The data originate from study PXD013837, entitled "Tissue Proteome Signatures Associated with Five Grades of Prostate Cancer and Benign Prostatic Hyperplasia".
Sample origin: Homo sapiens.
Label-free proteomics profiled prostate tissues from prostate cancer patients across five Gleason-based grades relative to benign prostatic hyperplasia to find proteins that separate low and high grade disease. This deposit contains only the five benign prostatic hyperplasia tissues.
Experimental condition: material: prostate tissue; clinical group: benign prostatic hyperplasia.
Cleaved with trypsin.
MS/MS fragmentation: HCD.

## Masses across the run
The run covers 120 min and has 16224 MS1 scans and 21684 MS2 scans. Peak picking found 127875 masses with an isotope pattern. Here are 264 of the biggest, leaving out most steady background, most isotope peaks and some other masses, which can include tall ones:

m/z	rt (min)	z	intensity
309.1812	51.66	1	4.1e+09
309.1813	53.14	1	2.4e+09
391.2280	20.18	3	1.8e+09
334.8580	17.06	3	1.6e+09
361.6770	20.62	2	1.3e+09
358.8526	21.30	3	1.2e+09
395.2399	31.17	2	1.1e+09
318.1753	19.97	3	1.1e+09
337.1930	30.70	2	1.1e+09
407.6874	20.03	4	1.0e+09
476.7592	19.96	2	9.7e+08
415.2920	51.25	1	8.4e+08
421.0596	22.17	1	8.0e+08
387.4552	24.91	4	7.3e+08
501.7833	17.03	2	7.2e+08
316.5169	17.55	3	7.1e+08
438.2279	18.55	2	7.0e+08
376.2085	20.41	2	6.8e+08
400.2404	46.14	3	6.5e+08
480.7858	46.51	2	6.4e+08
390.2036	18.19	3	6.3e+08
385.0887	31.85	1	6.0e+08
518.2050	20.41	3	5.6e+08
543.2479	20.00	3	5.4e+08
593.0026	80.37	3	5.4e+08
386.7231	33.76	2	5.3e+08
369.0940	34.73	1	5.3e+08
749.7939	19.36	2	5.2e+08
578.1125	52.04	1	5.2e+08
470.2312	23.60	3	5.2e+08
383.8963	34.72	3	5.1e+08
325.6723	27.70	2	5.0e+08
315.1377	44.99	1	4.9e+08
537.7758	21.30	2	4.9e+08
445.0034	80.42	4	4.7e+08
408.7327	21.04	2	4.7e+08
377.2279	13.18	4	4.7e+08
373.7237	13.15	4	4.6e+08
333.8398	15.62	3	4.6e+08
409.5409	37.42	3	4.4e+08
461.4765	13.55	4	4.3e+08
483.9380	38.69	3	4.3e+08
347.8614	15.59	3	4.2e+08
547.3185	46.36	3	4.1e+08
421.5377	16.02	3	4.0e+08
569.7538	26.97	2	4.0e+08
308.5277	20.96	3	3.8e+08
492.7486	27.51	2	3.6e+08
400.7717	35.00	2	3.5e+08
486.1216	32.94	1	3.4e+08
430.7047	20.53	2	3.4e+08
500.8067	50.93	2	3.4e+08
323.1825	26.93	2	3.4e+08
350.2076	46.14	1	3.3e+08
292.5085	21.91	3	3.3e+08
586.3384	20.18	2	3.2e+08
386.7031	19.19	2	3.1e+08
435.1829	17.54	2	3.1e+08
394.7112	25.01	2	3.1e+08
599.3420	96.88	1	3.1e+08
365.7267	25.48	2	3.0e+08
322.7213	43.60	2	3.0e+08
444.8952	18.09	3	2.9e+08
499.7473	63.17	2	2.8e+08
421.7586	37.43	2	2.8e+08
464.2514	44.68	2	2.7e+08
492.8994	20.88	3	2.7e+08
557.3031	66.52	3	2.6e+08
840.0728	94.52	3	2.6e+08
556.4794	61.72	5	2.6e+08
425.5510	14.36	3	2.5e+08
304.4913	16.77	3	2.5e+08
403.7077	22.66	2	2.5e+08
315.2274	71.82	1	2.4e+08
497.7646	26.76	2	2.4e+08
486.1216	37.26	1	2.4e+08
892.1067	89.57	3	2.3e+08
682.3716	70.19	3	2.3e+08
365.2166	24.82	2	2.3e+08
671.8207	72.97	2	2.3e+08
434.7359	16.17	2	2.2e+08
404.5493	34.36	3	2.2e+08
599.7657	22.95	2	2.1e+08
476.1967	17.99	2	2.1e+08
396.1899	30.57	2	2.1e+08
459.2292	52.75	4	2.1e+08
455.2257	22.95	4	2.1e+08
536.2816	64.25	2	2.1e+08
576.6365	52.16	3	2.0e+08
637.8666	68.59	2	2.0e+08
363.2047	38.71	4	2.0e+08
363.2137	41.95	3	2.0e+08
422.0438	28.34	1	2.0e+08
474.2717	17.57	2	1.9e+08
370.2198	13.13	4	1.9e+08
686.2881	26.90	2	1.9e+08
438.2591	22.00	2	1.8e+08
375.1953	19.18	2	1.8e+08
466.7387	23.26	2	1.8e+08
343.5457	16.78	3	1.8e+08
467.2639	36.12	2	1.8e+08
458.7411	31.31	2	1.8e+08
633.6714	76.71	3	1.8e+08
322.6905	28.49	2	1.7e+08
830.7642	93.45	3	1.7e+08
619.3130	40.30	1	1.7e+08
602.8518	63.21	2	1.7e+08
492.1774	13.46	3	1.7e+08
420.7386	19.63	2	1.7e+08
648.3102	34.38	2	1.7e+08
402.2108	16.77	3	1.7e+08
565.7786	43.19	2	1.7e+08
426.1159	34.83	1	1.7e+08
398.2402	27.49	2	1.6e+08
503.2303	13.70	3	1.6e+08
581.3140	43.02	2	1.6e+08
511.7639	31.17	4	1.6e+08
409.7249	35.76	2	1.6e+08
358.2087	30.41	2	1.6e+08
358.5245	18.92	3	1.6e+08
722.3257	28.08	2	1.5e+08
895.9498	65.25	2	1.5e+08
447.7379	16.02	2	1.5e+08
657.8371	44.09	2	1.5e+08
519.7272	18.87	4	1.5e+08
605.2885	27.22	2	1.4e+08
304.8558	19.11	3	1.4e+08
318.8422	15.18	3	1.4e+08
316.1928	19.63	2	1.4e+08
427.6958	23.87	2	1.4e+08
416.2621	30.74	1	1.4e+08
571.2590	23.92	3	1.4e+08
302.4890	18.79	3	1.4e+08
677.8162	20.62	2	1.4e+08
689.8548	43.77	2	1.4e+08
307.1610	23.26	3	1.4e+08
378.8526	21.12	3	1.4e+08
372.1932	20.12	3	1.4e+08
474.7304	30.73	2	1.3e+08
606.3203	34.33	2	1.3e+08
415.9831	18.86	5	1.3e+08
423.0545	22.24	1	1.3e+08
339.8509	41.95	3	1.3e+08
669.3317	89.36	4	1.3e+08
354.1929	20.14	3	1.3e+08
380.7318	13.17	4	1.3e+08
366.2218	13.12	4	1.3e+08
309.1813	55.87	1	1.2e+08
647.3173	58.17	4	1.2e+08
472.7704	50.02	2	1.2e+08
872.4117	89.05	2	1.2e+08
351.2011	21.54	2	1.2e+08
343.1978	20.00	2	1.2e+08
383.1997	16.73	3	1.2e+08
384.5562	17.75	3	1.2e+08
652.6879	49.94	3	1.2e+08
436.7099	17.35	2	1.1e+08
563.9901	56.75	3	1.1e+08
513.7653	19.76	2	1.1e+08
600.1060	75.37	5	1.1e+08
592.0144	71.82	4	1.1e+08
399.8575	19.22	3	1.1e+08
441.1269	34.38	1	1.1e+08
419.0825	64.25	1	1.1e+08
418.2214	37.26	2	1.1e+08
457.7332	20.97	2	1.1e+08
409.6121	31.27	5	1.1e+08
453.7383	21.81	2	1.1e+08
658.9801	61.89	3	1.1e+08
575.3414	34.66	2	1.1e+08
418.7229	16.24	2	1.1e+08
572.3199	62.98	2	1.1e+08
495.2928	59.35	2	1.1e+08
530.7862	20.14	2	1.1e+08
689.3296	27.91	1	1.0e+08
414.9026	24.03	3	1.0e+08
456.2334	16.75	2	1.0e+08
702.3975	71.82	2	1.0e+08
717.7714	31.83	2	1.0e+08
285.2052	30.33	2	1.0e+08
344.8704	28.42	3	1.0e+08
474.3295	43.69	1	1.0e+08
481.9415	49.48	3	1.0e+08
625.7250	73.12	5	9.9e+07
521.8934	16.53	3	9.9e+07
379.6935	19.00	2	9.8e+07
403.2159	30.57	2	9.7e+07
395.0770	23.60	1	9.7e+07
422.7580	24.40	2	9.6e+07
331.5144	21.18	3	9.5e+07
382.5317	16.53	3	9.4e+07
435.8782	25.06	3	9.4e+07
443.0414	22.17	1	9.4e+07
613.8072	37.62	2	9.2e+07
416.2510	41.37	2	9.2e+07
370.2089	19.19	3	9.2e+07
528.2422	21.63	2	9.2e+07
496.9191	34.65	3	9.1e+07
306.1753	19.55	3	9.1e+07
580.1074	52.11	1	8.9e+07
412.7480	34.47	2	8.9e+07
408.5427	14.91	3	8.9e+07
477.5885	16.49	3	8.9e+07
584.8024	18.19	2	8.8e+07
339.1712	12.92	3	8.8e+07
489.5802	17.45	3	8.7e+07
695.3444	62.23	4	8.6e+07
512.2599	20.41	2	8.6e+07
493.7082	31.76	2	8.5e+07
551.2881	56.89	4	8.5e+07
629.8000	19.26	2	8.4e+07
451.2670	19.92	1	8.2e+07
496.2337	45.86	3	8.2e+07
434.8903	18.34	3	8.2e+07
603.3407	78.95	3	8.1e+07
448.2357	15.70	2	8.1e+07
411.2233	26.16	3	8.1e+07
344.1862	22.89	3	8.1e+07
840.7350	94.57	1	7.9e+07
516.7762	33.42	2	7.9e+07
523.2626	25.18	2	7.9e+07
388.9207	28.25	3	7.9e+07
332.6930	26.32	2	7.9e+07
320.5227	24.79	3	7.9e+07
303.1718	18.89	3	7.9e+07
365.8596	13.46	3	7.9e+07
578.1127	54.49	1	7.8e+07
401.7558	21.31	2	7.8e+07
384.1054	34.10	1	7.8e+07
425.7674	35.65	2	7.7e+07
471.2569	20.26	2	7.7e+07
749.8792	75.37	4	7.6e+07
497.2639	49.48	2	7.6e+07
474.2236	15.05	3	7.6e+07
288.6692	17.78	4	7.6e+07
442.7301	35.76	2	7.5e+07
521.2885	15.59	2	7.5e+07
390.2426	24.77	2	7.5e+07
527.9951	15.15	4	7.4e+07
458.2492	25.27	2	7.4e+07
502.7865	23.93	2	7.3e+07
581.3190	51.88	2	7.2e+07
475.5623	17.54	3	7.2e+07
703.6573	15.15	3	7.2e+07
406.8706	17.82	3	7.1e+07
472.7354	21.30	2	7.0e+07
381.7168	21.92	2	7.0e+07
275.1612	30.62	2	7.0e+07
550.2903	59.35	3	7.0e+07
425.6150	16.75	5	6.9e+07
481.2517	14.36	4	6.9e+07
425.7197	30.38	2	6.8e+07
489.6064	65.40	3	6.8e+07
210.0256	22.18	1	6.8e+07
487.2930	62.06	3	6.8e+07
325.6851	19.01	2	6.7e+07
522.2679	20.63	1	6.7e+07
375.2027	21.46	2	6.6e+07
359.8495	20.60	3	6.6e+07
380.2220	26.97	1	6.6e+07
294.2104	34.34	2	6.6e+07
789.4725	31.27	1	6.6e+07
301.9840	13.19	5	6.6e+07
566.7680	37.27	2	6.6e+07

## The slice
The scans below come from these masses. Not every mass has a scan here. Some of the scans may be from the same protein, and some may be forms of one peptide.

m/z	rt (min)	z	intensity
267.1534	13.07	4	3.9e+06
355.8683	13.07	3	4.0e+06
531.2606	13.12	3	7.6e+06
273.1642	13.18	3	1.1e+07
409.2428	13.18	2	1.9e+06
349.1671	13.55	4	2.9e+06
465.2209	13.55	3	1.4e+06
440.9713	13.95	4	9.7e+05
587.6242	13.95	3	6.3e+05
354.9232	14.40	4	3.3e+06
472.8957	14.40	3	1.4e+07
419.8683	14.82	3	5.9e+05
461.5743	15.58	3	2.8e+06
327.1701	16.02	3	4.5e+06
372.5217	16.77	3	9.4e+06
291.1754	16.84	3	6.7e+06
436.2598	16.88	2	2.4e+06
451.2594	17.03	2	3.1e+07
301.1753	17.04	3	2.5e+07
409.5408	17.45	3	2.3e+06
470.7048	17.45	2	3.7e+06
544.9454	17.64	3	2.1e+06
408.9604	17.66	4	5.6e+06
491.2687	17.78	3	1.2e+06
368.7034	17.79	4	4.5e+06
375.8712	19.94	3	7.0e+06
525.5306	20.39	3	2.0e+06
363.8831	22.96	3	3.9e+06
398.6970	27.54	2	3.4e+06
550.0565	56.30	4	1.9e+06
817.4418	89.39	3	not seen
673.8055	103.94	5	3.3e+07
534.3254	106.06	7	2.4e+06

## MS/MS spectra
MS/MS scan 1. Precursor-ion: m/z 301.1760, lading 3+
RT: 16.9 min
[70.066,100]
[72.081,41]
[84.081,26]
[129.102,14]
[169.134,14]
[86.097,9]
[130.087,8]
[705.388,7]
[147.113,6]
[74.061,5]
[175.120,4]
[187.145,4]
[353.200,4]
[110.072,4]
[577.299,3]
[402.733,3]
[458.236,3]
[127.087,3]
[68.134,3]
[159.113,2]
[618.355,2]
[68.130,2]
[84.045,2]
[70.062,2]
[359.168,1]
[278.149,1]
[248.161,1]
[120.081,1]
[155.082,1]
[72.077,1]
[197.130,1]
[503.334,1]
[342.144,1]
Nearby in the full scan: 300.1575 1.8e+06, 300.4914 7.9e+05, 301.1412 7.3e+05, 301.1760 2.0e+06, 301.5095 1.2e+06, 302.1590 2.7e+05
Suggested sequence: PVSDRVTK
P(correct): 99%
Competing matches: -
Peak labels: P immonium 70.066 | V immonium 72.081 | y1(2+) 74.061 | K-17 immonium 84.081 | y1-18 129.102 | y1-17 130.087 | y1 147.113 | a2 169.134 | b2 197.130 | y2 248.161 | b5(2+) 278.149 | y6(2+) 353.200 | int(SDR) 359.168 | y7(2+) 402.733 | int(VSDR) 458.236 | y4 503.334 | y5 618.355 | y6 705.388

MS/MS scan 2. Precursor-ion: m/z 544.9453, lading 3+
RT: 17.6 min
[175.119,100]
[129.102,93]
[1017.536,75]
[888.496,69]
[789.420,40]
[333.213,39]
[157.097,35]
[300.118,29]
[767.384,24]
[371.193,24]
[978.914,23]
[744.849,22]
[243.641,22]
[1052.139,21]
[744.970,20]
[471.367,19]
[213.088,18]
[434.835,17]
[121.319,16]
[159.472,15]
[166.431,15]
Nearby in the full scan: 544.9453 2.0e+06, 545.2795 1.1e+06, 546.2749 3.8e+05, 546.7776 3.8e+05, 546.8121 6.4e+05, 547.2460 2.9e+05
Suggested sequence: VGGTSDVEVNEKKDR
P(correct): 90%
Competing matches: -
Peak labels: a2 129.102 | b2 157.097 | y1 175.119 | y14(2+) 767.384 | y6 789.420 | y7 888.496 | y8 1017.536

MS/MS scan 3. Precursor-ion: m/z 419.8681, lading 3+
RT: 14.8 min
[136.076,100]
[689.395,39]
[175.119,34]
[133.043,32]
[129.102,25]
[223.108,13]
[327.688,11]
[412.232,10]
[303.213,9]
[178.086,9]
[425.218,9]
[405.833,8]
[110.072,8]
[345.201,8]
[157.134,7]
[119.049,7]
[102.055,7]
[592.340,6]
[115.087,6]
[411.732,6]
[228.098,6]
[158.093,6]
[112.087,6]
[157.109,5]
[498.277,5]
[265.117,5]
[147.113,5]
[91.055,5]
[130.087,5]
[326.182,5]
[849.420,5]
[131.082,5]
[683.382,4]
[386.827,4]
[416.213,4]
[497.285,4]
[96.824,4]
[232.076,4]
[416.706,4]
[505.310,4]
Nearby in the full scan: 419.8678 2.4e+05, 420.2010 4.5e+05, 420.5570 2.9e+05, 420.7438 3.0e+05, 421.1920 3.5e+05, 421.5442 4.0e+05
Suggested sequence: YSSAC(+57.02)PSTTKR
P(correct): 99%
Competing matches: -
Peak labels: R-17 immonium 112.087 | C(cam) immonium 133.043 | Y immonium 136.076 | y1-18 157.109 | y1-17 158.093 | y1 175.119 | a2 223.108 | int(AC(+57.02)) 232.076 | y2 303.213 | y6(2+) 345.201 | y7-18(2+) 416.213 | y7-17(2+) 416.706 | y7(2+) 425.218 | y4 505.310 | y5 592.340 | y6 689.395 | y7 849.420

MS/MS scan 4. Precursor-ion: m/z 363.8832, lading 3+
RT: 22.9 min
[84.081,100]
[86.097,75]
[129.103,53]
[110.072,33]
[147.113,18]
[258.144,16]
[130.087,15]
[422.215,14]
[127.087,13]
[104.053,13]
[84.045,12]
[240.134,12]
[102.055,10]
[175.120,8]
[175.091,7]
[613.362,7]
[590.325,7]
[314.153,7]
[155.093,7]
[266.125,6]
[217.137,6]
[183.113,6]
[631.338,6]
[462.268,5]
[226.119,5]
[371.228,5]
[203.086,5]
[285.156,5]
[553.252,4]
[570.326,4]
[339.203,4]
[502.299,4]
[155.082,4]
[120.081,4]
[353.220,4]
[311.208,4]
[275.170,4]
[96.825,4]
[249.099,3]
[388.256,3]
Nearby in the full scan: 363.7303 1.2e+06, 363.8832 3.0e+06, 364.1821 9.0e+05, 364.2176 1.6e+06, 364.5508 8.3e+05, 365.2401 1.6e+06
Suggested sequence: KAMIEKLEK
P(correct): 60%
Competing matches: -
Peak labels: E-18 immonium 84.045 | K-17 immonium 84.081 | L/I immonium 86.097 | E immonium 102.055 | M immonium 104.053 | y1-18 129.103 | y1-17 130.087 | y1 147.113 | b2-17 183.113 | y2-18 258.144 | b3-17 314.153 | y3-18 371.228

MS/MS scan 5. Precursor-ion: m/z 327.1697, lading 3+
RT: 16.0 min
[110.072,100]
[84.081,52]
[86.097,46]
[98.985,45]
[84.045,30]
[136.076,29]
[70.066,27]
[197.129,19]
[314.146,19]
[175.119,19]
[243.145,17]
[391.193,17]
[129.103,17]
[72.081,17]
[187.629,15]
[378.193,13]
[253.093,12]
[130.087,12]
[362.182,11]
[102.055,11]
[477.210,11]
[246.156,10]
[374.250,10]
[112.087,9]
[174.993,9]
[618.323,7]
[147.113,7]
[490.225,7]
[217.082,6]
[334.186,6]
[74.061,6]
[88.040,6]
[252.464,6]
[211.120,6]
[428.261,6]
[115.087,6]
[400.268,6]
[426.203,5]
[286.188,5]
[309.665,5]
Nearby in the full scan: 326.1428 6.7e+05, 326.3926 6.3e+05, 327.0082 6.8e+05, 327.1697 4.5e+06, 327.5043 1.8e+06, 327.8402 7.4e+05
Suggested sequence: (-17.03)-QLHDEARK
P(correct): 98%
Competing matches: -
Peak labels: y1(2+) 74.061 | a1 84.045 | K-17 immonium 84.081 | L/I immonium 86.097 | D immonium 88.040 | E immonium 102.055 | H immonium 110.072 | R-17 immonium 112.087 | y1-18 129.103 | y1-17 130.087 | y1 147.113 | y3(2+) 187.629 | a2 197.129 | y4-18(2+) 243.145 | y6(3+) 252.464 | int(HD) 253.093 | y2-17 286.188 | y5(2+) 309.665 | a3 334.186 | b3 362.182 | y3 374.250 | y6(2+) 378.193 | b4 477.210 | y5 618.323

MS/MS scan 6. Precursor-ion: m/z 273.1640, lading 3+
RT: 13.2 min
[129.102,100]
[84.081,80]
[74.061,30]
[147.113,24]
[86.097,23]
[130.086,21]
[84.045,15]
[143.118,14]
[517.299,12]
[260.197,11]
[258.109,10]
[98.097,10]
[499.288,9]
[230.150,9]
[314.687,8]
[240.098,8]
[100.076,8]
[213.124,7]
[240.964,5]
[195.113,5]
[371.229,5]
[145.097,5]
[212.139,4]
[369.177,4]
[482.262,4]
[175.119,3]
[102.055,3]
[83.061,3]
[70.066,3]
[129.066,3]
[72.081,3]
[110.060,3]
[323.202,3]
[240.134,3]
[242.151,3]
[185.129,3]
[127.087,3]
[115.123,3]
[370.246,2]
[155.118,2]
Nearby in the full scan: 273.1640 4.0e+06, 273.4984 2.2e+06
Suggested sequence: ATKEQLK
P(correct): 98%
Competing matches: -
Peak labels: y1(2+) 74.061 | E-18 immonium 84.045 | K-17 immonium 84.081 | L/I immonium 86.097 | E immonium 102.055 | y1-18 129.102 | y1-17 130.086 | a2 145.097 | y1 147.113 | y2 260.197 | y5-17(2+) 314.687 | y5(2+) 323.202 | y3-18 370.246 | y3-17 371.229 | y4-18 499.288 | y4 517.299

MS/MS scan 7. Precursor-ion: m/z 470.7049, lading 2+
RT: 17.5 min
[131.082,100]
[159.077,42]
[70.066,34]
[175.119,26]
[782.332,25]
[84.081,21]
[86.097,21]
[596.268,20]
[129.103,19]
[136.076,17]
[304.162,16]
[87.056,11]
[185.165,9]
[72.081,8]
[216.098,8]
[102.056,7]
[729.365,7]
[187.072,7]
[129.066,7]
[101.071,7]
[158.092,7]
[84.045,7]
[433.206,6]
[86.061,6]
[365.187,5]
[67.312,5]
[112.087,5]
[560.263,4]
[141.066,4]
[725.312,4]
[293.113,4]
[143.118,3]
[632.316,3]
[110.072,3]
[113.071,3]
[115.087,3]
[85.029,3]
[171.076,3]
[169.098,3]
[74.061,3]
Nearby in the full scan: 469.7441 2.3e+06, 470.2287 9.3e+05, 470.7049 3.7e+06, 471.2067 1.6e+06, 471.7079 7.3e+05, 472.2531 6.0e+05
Suggested sequence: SAGEYEER
P(correct): 99%
Competing matches: -
Peak labels: E-18 immonium 84.045 | int(AG-28) 101.071 | E immonium 102.056 | R-17 immonium 112.087 | int(AG) 129.066 | a2 131.082 | Y immonium 136.076 | b2-18 141.066 | y1-17 158.092 | b2 159.077 | y1 175.119 | int(GE) 187.072 | b3 216.098 | int(EY) 293.113 | y2 304.162 | y3 433.206 | y4 596.268 | y5 725.312 | y6 782.332

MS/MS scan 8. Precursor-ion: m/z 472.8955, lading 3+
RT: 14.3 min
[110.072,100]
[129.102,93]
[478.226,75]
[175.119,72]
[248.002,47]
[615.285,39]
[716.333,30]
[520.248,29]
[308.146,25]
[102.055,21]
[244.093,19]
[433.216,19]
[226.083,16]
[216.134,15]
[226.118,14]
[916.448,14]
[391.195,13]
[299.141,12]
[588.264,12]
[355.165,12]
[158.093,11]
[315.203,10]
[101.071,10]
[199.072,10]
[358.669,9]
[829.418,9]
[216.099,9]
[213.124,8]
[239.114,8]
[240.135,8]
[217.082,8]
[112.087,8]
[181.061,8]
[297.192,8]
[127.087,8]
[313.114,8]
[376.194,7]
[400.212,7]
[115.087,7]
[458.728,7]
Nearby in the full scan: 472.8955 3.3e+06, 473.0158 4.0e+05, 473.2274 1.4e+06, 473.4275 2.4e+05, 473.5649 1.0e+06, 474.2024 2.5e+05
Suggested sequence: KENESLTHSTDR
P(correct): 99%
Competing matches: -
Peak labels: E immonium 102.055 | H immonium 110.072 | R-17 immonium 112.087 | y1-17 158.093 | y1 175.119 | int(ES-18) 199.072 | int(EN-28) 216.099 | int(ES) 217.082 | int(EN-18) 226.083 | int(TH) 239.114 | b2-18 240.135 | int(EN) 244.093 | y5-18(2+) 299.141 | y5(2+) 308.146 | b3-17 355.165 | y6(2+) 358.669 | y3 391.195 | y8(2+) 458.728 | y4 478.226 | b5 588.264 | y5 615.285 | y6 716.333 | y7 829.418 | y8 916.448

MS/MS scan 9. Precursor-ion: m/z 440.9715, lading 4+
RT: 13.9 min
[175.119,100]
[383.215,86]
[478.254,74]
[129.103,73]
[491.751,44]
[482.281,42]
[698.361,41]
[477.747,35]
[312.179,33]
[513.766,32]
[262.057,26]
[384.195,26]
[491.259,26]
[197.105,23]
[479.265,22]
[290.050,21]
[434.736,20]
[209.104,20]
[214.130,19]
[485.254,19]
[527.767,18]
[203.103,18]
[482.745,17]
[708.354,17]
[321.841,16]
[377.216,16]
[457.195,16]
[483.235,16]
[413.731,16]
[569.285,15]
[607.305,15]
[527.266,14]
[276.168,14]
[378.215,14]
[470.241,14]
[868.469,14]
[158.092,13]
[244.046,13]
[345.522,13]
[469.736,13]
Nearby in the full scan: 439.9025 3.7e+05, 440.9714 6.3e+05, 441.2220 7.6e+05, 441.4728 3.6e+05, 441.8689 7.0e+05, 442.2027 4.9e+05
Suggested sequence: GRPGEGRGNTATETTTR
P(correct): 99%
Competing matches: -
Peak labels: y1-17 158.092 | y1 175.119 | b2-17 197.105 | b2 214.130 | y2 276.168 | y3 377.216 | b8(2+) 384.195 | b10-18(2+) 482.745 | b10-17(2+) 483.235 | b10(2+) 491.751 | b11(2+) 527.266 | b11(2+) 13C 527.767 | y5 607.305 | y6 708.354

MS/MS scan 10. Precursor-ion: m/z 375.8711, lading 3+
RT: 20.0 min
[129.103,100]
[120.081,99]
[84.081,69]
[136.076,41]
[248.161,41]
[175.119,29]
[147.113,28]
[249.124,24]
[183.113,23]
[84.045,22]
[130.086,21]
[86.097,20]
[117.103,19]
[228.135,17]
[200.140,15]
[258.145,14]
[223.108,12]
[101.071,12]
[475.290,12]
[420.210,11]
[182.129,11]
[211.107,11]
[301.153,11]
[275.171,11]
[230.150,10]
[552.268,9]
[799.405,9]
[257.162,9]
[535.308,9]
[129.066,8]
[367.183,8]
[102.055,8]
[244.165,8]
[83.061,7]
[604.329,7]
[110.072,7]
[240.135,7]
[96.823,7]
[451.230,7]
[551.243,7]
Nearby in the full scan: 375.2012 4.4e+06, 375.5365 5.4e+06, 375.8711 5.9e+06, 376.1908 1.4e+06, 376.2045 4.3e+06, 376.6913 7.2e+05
Suggested sequence: no reliable match

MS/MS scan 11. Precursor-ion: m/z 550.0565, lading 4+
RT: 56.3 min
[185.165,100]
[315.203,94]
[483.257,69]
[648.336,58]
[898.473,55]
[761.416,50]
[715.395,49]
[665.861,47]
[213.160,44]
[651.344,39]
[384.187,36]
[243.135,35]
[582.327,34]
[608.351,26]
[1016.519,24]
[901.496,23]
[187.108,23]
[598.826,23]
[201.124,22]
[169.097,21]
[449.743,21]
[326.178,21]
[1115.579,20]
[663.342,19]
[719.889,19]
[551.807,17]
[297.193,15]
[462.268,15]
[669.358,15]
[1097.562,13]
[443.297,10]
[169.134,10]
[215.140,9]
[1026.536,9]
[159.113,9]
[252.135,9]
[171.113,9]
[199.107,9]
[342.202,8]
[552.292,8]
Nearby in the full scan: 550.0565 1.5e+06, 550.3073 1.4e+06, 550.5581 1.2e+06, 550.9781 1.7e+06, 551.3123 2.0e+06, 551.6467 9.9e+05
Suggested sequence: VPTANVSVVDLTC(+57.02)RLEKPAK
P(correct): 90%
Competing matches: -
Peak labels: a2 169.134 | y2-17 201.124 | y3-18 297.193 | y3 315.203 | int(PTAN) 384.187 | y4 443.297 | b5 483.257 | y9(2+) 551.807 | b6 582.327 | y10(2+) 608.351 | b7-18 651.344 | y11(2+) 665.861 | b7 669.358 | y12(2+) 715.395

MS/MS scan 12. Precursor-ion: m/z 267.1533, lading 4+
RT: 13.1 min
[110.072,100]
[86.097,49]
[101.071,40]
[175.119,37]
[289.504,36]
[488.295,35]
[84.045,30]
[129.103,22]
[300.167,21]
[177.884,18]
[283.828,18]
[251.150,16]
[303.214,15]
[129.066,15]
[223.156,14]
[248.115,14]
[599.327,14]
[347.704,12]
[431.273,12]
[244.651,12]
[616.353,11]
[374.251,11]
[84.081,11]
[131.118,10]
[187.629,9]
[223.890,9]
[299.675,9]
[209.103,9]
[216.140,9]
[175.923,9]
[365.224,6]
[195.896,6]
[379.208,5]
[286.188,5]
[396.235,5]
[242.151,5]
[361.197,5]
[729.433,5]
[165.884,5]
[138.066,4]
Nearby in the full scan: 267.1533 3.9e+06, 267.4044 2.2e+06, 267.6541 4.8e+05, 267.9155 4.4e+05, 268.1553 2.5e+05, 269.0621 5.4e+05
Suggested sequence: AGAHLQGGAKR
P(correct): 99%
Competing matches: -
Peak labels: Q-17 immonium 84.045 | K-17 immonium 84.081 | L/I immonium 86.097 | a2 101.071 | H immonium 110.072 | b2 129.066 | y1 175.119 | y3(2+) 187.629 | int(AH) 209.103 | y4(2+) 216.140 | int(HL-28) 223.156 | int(LQ) 242.151 | y5(2+) 244.651 | int(HL) 251.150 | y2-17 286.188 | y8(3+) 289.504 | y6-17(2+) 300.167 | y2 303.214 | y7(2+) 365.224 | y3 374.251 | int(HLQ) 379.208 | y4 431.273 | y5 488.295 | y6-17 599.327 | y6 616.353 | y7 729.433

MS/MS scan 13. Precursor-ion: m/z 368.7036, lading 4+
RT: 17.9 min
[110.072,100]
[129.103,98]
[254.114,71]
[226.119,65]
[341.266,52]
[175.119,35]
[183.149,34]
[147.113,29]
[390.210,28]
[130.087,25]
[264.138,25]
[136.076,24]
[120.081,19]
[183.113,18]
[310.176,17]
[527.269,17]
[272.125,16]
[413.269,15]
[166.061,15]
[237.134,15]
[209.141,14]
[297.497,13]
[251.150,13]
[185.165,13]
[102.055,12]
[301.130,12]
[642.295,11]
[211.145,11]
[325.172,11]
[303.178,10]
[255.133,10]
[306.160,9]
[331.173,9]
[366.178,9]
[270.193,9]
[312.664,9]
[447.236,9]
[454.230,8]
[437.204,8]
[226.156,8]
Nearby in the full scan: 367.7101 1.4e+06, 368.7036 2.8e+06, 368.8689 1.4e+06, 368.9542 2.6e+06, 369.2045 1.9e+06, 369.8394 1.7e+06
Suggested sequence: KPIGADSKEVHYK
P(correct): 90%
Competing matches: -
Peak labels: E immonium 102.055 | H immonium 110.072 | y1-18 129.103 | y1-17 130.087 | Y immonium 136.076 | y1 147.113 | b2 226.156 | y7(3+) 297.497 | y2 310.176 | int(EVH) 366.178 | y3 447.236 | int(PIGAD) 454.230

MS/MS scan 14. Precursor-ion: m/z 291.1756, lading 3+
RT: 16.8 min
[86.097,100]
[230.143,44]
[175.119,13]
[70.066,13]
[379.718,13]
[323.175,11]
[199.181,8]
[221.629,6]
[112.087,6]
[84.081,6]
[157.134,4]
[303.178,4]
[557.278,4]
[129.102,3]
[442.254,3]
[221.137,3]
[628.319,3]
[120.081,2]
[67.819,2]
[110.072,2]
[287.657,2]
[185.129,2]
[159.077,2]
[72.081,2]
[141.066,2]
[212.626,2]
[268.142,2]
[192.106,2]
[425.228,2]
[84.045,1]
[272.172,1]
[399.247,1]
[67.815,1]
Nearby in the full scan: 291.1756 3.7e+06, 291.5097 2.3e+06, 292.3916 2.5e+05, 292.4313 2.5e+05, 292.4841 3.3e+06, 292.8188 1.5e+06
Suggested sequence: LLADQRR
P(correct): 99%
Competing matches: -
Peak labels: Q-17 immonium 84.045 | L/I immonium 86.097 | R-17 immonium 112.087 | int(LA-28) 157.134 | y1 175.119 | int(LA) 185.129 | y4(3+) 192.106 | a2 199.181 | y3-17(2+) 221.629 | y3(2+) 230.143 | y4(2+) 287.657 | y5(2+) 323.175 | y6(2+) 379.718 | y3-17 442.254 | y4-17 557.278 | y5-17 628.319

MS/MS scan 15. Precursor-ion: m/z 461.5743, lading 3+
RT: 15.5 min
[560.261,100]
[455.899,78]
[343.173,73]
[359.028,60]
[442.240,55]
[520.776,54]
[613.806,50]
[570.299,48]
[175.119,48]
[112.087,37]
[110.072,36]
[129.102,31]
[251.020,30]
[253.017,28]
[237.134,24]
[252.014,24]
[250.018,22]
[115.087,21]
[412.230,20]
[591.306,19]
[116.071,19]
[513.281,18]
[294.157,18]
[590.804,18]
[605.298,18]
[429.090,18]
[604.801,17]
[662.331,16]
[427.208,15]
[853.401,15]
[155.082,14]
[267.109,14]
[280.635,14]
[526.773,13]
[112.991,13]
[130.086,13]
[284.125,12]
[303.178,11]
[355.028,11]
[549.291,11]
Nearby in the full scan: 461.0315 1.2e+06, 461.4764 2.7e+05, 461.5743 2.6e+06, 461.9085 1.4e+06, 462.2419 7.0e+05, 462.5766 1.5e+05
Suggested sequence: RADVAGPRPC(+57.02)QR
P(correct): 99%
Competing matches: -
Peak labels: R-17 immonium 112.087 | int(GP) 155.082 | y1 175.119 | y4(2+) 280.635 | y2 303.178 | b3 343.173 | b8(2+) 412.230 | y7-17(2+) 427.208 | b4 442.240 | p-17(3+) 455.899 | b5 513.281 | y9(2+) 520.776 | y4 560.261 | b6 570.299 | b11(2+) 604.801 | y11-17(2+) 605.298 | y11(2+) 613.806

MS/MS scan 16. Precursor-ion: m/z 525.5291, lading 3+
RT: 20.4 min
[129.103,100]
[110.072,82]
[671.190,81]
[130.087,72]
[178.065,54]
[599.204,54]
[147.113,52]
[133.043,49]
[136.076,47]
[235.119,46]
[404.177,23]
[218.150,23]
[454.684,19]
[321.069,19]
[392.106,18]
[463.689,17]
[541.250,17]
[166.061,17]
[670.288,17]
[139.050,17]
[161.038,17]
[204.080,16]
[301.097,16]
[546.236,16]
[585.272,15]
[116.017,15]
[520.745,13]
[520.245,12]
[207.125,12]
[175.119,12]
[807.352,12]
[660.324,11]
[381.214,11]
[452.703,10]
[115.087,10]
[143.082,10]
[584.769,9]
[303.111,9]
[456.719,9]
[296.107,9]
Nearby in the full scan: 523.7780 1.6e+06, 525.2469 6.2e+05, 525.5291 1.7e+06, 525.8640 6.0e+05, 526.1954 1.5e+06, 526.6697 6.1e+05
Suggested sequence: C(+57.02)C(+57.02)AAADPHEC(+57.02)YAK and a sodium ion in place of a proton (+21.982 Da), position not fixed by the fragments
P(correct): 90%
Competing matches: -
Peak labels: H immonium 110.072 | int(AA-28) 115.087 | y1-18 129.103 | y1-17 130.087 | a1 133.043 | Y immonium 136.076 | int(AA) 143.082 | y1 147.113 | int(PH-28) 207.125 | y2 218.150 | int(PH) 235.119 | int(C(+57.02)AA) 303.111 | b2 321.069 | y3 381.214 | b3 392.106 | y6(2+) 404.177 | y7(2+) 452.703 | y4 541.250 | y5 670.288 | b6 671.190 | y6 807.352

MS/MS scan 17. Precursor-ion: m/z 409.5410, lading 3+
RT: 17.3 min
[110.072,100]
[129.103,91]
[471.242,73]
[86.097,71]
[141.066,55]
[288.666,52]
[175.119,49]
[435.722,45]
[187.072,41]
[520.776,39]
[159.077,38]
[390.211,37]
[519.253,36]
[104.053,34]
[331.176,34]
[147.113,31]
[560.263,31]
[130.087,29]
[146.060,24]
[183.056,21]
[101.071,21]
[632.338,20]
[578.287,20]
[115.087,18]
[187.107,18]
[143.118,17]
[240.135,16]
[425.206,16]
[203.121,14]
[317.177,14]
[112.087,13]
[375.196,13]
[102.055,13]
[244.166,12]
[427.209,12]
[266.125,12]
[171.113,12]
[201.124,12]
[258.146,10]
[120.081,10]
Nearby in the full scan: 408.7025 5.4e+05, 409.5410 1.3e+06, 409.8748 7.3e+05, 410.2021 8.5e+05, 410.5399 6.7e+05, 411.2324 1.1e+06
Relative to scan 15, the neutral mass is about 156.10 Da lighter. The peaks in common include that scan's y1, y4 and y9(2+). Shifted by that mass: scan 15's b3 to 187.072 (b2 here).
Suggested sequence: ADVAGPRPC(+57.02)QR
P(correct): 99%
Competing matches: -
Peak labels: Q immonium 101.071 | R-17 immonium 112.087 | a2 159.077 | y1 175.119 | b2 187.072 | a3 258.146 | y7-17(2+) 427.209 | y7(2+) 435.722 | y8(2+) 471.242 | y9(2+) 520.776 | y4 560.263 | y10(2+) 578.287

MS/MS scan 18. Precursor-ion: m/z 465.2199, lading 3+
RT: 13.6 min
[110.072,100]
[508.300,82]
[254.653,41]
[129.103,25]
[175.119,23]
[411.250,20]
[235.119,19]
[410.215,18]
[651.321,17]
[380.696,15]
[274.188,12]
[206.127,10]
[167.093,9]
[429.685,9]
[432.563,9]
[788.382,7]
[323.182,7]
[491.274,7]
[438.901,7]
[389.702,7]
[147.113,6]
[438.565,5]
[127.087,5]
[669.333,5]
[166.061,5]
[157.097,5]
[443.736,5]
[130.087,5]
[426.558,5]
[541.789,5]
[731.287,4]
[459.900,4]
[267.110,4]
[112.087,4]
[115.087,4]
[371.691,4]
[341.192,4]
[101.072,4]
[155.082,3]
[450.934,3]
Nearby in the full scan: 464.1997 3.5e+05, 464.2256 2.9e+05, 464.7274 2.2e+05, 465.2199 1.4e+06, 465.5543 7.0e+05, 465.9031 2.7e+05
Suggested sequence: SPRS(+79.97)PSGHPHVR
P(correct): 95%
Competing matches: -
Peak labels: H immonium 110.072 | R-17 immonium 112.087 | a2 157.097 | y1 175.119 | y3(2+) 206.127 | int(HP) 235.119 | y4(2+) 254.653 | y2 274.188 | y5(2+) 323.182 | b3 341.192 | b4-98 410.215 | y3 411.250 | p-98(3+) 432.563 | y8(2+) 443.736 | y4-17 491.274 | y4 508.300 | b7-98 651.321 | b7-18 731.287 | b8-98 788.382

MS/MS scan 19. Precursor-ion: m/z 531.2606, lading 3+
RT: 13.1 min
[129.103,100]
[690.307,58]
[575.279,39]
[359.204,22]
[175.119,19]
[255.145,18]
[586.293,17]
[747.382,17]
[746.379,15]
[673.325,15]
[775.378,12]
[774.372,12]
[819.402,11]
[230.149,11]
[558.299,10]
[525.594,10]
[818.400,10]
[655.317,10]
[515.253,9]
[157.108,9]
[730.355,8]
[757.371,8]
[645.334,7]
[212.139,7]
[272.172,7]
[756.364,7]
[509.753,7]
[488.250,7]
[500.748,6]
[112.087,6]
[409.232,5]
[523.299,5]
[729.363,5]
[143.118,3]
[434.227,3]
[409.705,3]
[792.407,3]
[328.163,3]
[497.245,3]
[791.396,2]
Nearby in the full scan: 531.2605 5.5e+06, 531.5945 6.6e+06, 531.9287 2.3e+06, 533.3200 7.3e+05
Suggested sequence: RPSSSASTKDSESPR
P(correct): 99%
Competing matches: -
Peak labels: R-17 immonium 112.087 | y1-18 157.108 | y1 175.119 | int(TK-18) 212.139 | int(TK) 230.149 | y2-17 255.145 | y2 272.172 | b7-18(2+) 328.163 | y3 359.204 | y7(2+) 409.705 | y4 488.250 | b5-18 497.245 | b5 515.253 | a6 558.299 | y5 575.279 | b6 586.293 | a7 645.334 | b7-18 655.317 | b7 673.325 | y6 690.307 | a8 746.379 | b8-18 756.364 | b8 774.372 | b8 13C 775.378 | y7 818.400

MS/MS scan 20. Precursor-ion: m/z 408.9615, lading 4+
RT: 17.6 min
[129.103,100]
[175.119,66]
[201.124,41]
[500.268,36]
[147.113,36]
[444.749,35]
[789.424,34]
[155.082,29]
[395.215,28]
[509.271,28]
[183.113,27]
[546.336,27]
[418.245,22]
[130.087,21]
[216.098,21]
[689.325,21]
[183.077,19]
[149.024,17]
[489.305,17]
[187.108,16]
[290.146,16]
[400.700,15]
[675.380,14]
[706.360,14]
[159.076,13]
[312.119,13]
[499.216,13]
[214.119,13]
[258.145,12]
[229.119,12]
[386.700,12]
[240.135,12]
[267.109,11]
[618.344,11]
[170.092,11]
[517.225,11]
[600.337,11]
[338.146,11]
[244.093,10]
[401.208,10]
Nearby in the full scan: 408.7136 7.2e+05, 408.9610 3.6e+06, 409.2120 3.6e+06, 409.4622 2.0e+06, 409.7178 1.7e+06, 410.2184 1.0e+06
Suggested sequence: VGGTSDVEVNEKKDR
P(correct): 99%
Competing matches: -
Peak labels: a2 129.103 | int(GT) 159.076 | y1 175.119 | int(VE-28) 201.124 | b3 214.119 | int(GGT) 216.098 | int(VE) 229.119 | int(EK-18) 240.135 | int(NE) 244.093 | int(EK) 258.145 | y2 290.146 | y6-17(2+) 386.700 | y6(2+) 395.215 | y3 418.245 | y7(2+) 444.749 | b6-18 499.216 | y8-18(2+) 500.268 | y8(2+) 509.271 | b6 517.225 | y4 546.336 | y5 675.380 | y6 789.424

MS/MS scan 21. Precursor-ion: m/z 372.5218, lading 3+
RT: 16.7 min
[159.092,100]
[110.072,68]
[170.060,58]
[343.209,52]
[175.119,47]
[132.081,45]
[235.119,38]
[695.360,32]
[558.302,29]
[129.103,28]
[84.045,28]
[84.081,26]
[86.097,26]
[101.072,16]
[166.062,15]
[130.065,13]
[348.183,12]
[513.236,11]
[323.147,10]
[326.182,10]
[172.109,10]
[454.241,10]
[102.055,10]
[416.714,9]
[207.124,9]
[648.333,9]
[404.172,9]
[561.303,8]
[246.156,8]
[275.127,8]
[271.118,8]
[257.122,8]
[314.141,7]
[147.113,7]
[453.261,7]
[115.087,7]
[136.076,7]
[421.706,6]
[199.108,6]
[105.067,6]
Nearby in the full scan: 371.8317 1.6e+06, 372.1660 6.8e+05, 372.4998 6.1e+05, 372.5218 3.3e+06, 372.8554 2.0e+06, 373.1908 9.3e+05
Suggested sequence: WPHHSQPAR
P(correct): 99%
Competing matches: -
Peak labels: Q-17 immonium 84.045 | Q immonium 101.072 | H immonium 110.072 | W immonium 159.092 | y3(2+) 172.109 | y1 175.119 | int(PH-28) 207.124 | int(PH) 235.119 | y2 246.156 | int(HH) 275.127 | b5-18(2+) 314.141 | b5(2+) 323.147 | y3-17 326.182 | y3 343.209 | y6(2+) 348.183 | y7(2+) 416.714 | y4-17 454.241 | y5 558.302 | y6 695.360

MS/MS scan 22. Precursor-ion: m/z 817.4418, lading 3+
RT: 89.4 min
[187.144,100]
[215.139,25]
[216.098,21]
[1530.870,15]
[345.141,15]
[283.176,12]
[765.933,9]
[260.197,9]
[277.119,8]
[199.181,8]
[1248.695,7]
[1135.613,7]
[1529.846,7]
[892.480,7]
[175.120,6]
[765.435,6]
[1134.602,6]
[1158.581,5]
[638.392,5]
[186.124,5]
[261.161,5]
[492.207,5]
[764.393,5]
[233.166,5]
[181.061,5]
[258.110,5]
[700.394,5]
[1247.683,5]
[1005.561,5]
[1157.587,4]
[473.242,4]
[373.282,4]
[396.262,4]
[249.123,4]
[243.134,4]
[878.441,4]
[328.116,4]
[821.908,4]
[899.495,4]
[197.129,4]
Suggested sequence: TISQ(+0.98)EFLTPGKLEINFEELLK
P(correct): 45%
Competing matches: TISQEFLTPGKLEINFEELLK at M+1, 20%
Peak labels (first sequence): int(GK) 186.124 | y3(2+) 187.144 | b2-18 197.129 | b2 215.139 | int(FL-28) 233.166 | int(LE) 243.134 | int(EF-28) 249.123 | y2 260.197 | int(FL) 261.161 | int(EF) 277.119 | int(PGK) 283.176 | y3 373.282 | int(PGKL) 396.262 | int(PGKLEI) 638.392 | y13(2+) 765.435 | y13(2+) 13C 765.933 | y7 892.480 | y8 1005.561 | y9 1134.602 | y9 13C 1135.613 | y10 1247.683 | y13 1529.846

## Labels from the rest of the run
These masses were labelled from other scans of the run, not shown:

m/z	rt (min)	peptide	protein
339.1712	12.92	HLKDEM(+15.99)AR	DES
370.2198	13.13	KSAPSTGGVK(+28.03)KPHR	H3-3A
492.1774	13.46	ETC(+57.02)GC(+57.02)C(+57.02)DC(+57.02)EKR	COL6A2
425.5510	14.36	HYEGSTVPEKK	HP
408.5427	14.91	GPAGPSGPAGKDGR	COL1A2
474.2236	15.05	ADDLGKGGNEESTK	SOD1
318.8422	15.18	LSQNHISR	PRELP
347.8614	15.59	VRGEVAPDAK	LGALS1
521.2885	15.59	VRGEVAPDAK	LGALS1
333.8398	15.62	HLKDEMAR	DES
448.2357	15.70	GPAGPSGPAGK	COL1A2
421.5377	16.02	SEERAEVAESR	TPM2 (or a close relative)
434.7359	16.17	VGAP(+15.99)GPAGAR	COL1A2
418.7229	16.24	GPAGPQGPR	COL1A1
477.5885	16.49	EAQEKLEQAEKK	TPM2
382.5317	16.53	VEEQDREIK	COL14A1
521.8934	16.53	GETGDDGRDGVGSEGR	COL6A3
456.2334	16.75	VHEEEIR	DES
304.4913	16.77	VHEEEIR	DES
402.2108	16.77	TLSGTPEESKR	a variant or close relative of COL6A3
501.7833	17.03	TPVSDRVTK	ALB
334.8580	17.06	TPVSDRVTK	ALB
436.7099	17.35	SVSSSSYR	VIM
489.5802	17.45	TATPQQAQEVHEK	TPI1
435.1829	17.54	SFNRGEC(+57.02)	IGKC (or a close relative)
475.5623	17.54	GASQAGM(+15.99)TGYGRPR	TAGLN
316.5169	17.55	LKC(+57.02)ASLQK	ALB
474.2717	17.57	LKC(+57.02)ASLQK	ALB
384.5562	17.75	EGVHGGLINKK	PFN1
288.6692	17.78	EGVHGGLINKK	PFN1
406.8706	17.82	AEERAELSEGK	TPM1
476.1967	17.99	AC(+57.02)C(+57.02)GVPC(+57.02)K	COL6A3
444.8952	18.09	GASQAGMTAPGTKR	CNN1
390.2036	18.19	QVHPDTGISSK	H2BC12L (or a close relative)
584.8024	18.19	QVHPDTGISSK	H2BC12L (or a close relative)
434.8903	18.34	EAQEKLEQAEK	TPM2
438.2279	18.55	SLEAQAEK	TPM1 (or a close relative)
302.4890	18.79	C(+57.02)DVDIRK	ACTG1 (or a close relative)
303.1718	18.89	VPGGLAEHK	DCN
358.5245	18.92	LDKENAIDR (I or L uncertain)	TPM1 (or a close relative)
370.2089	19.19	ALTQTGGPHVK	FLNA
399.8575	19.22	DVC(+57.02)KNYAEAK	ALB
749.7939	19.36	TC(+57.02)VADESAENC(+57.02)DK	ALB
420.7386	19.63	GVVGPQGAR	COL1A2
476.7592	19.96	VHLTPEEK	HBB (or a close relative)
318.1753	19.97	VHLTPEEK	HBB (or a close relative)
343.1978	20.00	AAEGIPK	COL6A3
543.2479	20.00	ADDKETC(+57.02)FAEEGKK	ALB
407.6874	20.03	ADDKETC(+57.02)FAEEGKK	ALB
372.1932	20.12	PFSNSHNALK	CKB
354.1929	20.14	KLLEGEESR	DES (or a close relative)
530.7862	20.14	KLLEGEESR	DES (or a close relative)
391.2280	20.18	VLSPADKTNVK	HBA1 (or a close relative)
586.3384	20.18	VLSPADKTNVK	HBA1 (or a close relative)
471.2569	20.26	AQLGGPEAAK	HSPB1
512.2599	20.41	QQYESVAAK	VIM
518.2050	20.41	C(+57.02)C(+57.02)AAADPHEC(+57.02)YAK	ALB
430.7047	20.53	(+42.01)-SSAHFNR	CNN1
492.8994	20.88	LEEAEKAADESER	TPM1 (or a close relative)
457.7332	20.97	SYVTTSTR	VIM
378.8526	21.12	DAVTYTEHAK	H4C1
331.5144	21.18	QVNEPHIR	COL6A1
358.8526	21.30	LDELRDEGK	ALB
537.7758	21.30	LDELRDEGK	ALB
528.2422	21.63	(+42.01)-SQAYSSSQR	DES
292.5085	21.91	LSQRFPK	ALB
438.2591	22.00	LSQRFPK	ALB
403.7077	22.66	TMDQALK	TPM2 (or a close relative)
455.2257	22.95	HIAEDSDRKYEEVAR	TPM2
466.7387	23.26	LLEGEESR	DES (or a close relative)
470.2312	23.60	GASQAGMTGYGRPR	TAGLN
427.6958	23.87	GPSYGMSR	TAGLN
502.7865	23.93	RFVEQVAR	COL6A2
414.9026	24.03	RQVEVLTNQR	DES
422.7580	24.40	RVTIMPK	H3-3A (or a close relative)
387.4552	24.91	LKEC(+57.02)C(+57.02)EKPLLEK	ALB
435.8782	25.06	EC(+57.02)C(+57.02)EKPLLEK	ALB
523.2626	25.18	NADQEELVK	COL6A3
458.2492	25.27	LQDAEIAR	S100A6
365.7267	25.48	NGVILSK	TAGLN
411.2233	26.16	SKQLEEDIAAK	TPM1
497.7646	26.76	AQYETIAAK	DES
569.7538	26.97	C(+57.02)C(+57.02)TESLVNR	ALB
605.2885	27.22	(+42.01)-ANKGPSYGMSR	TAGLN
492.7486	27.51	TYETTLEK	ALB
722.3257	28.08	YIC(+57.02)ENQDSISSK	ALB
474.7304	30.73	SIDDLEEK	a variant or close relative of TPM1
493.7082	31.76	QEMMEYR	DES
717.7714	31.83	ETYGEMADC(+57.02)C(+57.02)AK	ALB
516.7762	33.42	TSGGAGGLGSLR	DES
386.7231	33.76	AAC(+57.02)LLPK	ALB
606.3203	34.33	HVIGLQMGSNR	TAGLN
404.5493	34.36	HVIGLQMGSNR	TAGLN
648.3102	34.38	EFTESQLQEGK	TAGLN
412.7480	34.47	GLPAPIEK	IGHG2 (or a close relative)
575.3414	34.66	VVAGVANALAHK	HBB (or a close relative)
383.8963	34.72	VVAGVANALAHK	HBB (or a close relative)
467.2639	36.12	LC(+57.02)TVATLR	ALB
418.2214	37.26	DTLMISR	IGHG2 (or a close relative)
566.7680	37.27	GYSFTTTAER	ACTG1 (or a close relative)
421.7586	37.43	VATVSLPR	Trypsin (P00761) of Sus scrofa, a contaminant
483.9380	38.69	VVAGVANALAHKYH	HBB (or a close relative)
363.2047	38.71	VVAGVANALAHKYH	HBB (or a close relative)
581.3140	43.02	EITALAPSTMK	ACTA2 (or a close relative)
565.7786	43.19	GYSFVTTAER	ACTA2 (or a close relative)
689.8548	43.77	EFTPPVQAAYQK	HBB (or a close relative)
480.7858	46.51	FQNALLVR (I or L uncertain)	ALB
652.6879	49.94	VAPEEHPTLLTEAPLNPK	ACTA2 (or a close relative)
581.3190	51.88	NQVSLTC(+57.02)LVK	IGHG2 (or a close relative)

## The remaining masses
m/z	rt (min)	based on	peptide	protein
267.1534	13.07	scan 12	AGAHLQGGAKR	GAPDH
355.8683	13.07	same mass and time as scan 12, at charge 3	AGAHLQGGAKR	GAPDH
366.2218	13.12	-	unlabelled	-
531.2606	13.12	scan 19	RPSSSASTKDSESPR	SORBS1
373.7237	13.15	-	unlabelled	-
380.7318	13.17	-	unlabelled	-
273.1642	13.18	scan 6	ATKEQLK	ALB
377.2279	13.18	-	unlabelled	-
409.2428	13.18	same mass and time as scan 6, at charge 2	ATKEQLK	ALB
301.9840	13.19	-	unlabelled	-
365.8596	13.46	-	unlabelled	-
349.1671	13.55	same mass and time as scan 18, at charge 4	SPRS(+79.97)PSGHPHVR	PALLD
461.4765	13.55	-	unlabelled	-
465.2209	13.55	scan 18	SPRS(+79.97)PSGHPHVR	PALLD
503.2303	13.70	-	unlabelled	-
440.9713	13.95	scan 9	GRPGEGRGNTATETTTR	SMTN
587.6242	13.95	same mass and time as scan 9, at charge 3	GRPGEGRGNTATETTTR	SMTN
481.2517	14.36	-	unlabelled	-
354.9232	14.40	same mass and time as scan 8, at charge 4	KENESLTHSTDR	PALLD
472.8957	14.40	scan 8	KENESLTHSTDR	PALLD
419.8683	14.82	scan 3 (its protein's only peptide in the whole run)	YSSAC(+57.02)PSTTKR	MAP2 (rests on one peptide)
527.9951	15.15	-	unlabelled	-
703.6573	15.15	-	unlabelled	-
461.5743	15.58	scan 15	RADVAGPRPC(+57.02)QR	SMTN
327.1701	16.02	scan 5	(-17.03)-QLHDEARK	VCL
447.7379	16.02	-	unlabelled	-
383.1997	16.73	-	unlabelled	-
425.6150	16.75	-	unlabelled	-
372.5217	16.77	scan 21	WPHHSQPAR	SORBS1
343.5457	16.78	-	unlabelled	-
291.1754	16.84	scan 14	LLADQRR	SORBS1
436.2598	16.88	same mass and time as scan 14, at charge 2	LLADQRR	SORBS1
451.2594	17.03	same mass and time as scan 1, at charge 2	PVSDRVTK	ALB
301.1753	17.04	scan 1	PVSDRVTK	ALB
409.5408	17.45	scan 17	ADVAGPRPC(+57.02)QR	SMTN
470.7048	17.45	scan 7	SAGEYEER	SMTN
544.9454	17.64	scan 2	VGGTSDVEVNEKKDR	HSPD1
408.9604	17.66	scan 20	VGGTSDVEVNEKKDR	HSPD1
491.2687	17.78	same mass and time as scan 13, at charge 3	KPIGADSKEVHYK	FHL1
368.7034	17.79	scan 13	KPIGADSKEVHYK	FHL1
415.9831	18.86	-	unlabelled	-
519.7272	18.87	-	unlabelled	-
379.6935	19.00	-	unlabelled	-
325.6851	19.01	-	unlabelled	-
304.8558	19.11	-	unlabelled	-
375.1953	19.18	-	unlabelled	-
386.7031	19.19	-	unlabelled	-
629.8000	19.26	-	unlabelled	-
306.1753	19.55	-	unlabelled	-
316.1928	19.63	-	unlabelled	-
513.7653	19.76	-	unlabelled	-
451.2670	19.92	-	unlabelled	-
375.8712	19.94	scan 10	unlabelled	-
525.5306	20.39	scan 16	C(+57.02)C(+57.02)AAADPHEC(+57.02)YAK with a sodium ion in place of a proton (+21.982 Da) (unlocalised)	ALB
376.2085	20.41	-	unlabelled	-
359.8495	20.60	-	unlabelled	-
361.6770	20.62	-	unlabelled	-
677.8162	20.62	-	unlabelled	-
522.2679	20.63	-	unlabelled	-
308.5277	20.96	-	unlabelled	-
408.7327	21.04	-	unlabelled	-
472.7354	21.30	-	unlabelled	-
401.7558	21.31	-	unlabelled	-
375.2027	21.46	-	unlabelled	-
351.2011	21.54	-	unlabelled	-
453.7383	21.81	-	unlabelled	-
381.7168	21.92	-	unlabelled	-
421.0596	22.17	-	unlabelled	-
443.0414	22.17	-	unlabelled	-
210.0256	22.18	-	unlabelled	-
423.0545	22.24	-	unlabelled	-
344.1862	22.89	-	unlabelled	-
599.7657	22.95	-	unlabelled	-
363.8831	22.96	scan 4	KAMIEKLEK (uncertain)	SMTN, if the peptide is right
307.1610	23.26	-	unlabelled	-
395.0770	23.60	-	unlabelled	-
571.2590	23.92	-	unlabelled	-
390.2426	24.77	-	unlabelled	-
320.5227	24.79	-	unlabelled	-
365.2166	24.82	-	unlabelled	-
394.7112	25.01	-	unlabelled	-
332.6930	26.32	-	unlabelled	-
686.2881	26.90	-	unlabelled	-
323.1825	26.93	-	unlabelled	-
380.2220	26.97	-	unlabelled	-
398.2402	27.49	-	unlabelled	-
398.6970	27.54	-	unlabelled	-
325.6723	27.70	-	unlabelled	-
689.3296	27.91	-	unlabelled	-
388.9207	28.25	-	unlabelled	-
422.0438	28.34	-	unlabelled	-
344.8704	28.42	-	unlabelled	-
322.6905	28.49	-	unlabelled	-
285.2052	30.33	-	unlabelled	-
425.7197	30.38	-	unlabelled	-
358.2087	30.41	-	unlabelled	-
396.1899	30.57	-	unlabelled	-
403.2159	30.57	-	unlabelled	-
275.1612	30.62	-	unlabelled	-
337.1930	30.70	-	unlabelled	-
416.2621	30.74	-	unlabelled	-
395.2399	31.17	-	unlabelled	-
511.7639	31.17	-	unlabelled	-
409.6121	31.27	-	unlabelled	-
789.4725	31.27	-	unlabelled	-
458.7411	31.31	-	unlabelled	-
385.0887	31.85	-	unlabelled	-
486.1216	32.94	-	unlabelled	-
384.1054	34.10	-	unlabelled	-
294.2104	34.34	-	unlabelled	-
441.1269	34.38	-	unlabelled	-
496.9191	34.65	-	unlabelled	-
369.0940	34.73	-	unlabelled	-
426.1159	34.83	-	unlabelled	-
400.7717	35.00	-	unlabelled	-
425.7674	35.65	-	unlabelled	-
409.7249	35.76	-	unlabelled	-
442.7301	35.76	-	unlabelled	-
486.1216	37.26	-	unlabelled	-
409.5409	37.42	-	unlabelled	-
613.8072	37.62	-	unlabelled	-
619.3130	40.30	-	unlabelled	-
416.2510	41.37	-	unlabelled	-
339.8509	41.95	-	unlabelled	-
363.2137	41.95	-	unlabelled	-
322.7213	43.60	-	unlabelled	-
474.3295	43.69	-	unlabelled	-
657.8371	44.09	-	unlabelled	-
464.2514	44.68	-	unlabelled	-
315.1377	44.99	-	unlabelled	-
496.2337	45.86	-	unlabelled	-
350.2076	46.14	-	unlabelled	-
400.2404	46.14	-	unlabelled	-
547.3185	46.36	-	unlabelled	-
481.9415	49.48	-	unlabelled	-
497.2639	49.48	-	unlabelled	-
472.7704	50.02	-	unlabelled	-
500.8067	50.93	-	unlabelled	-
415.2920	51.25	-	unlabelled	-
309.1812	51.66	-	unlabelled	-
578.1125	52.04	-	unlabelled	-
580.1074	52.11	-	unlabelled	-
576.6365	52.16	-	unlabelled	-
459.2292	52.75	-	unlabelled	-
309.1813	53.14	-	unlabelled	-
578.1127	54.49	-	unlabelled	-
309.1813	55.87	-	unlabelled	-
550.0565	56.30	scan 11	VPTANVSVVDLTC(+57.02)RLEKPAK	GAPDH
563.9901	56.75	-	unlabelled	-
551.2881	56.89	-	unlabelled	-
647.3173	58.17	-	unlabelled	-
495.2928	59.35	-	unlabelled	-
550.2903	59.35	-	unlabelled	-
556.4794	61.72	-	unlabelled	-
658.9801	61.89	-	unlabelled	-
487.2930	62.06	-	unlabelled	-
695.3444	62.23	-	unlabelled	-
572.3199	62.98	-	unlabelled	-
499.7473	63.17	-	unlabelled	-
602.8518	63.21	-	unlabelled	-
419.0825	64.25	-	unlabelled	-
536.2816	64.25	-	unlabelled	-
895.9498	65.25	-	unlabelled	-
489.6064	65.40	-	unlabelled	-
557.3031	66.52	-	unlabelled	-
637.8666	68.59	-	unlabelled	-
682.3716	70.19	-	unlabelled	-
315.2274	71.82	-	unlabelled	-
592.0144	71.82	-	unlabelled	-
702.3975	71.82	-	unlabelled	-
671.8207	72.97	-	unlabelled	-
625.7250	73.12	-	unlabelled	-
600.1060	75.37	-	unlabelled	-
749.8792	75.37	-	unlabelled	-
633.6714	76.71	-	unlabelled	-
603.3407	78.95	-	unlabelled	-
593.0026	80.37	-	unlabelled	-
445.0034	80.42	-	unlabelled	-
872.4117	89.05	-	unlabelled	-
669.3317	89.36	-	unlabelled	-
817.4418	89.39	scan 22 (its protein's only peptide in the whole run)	TISQ(+0.98)EFLTPGKLEINFEELLK (only a guess)	NEXN, if the peptide is right (rests on one peptide)
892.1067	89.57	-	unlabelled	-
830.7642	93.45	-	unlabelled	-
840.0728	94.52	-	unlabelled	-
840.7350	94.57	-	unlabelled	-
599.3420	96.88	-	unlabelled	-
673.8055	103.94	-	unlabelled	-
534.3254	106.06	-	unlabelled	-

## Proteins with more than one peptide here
- Scans 1, 6 and 16: 3 peptides of Albumin (ALB, P02768). These scans cover residues 384-396, 492-499 and 563-569 of its 609 residues.
- Scans 7, 9, 15 and 17: 4 peptides of Smoothelin (SMTN, P53814). These scans cover residues 101-108, 287-298 and 636-652 of its 917 residues. Scan 4 may belong here too.
- Scans 8 and 18: 2 peptides of Palladin (PALLD, Q8WX93). These scans cover residues 1101-1112 and 1269-1280 of its 1383 residues.
- Scans 11 and 12: 2 peptides of Glyceraldehyde-3-phosphate dehydrogenase (GAPDH, P04406). These scans cover residues 108-118 and 235-254 of its 335 residues.
- Scans 14, 19 and 21: 3 peptides of Sorbin and SH3 domain-containing protein 1 (SORBS1, Q9BX66). These scans cover residues 218-226, 701-715 and 740-746 of its 1292 residues.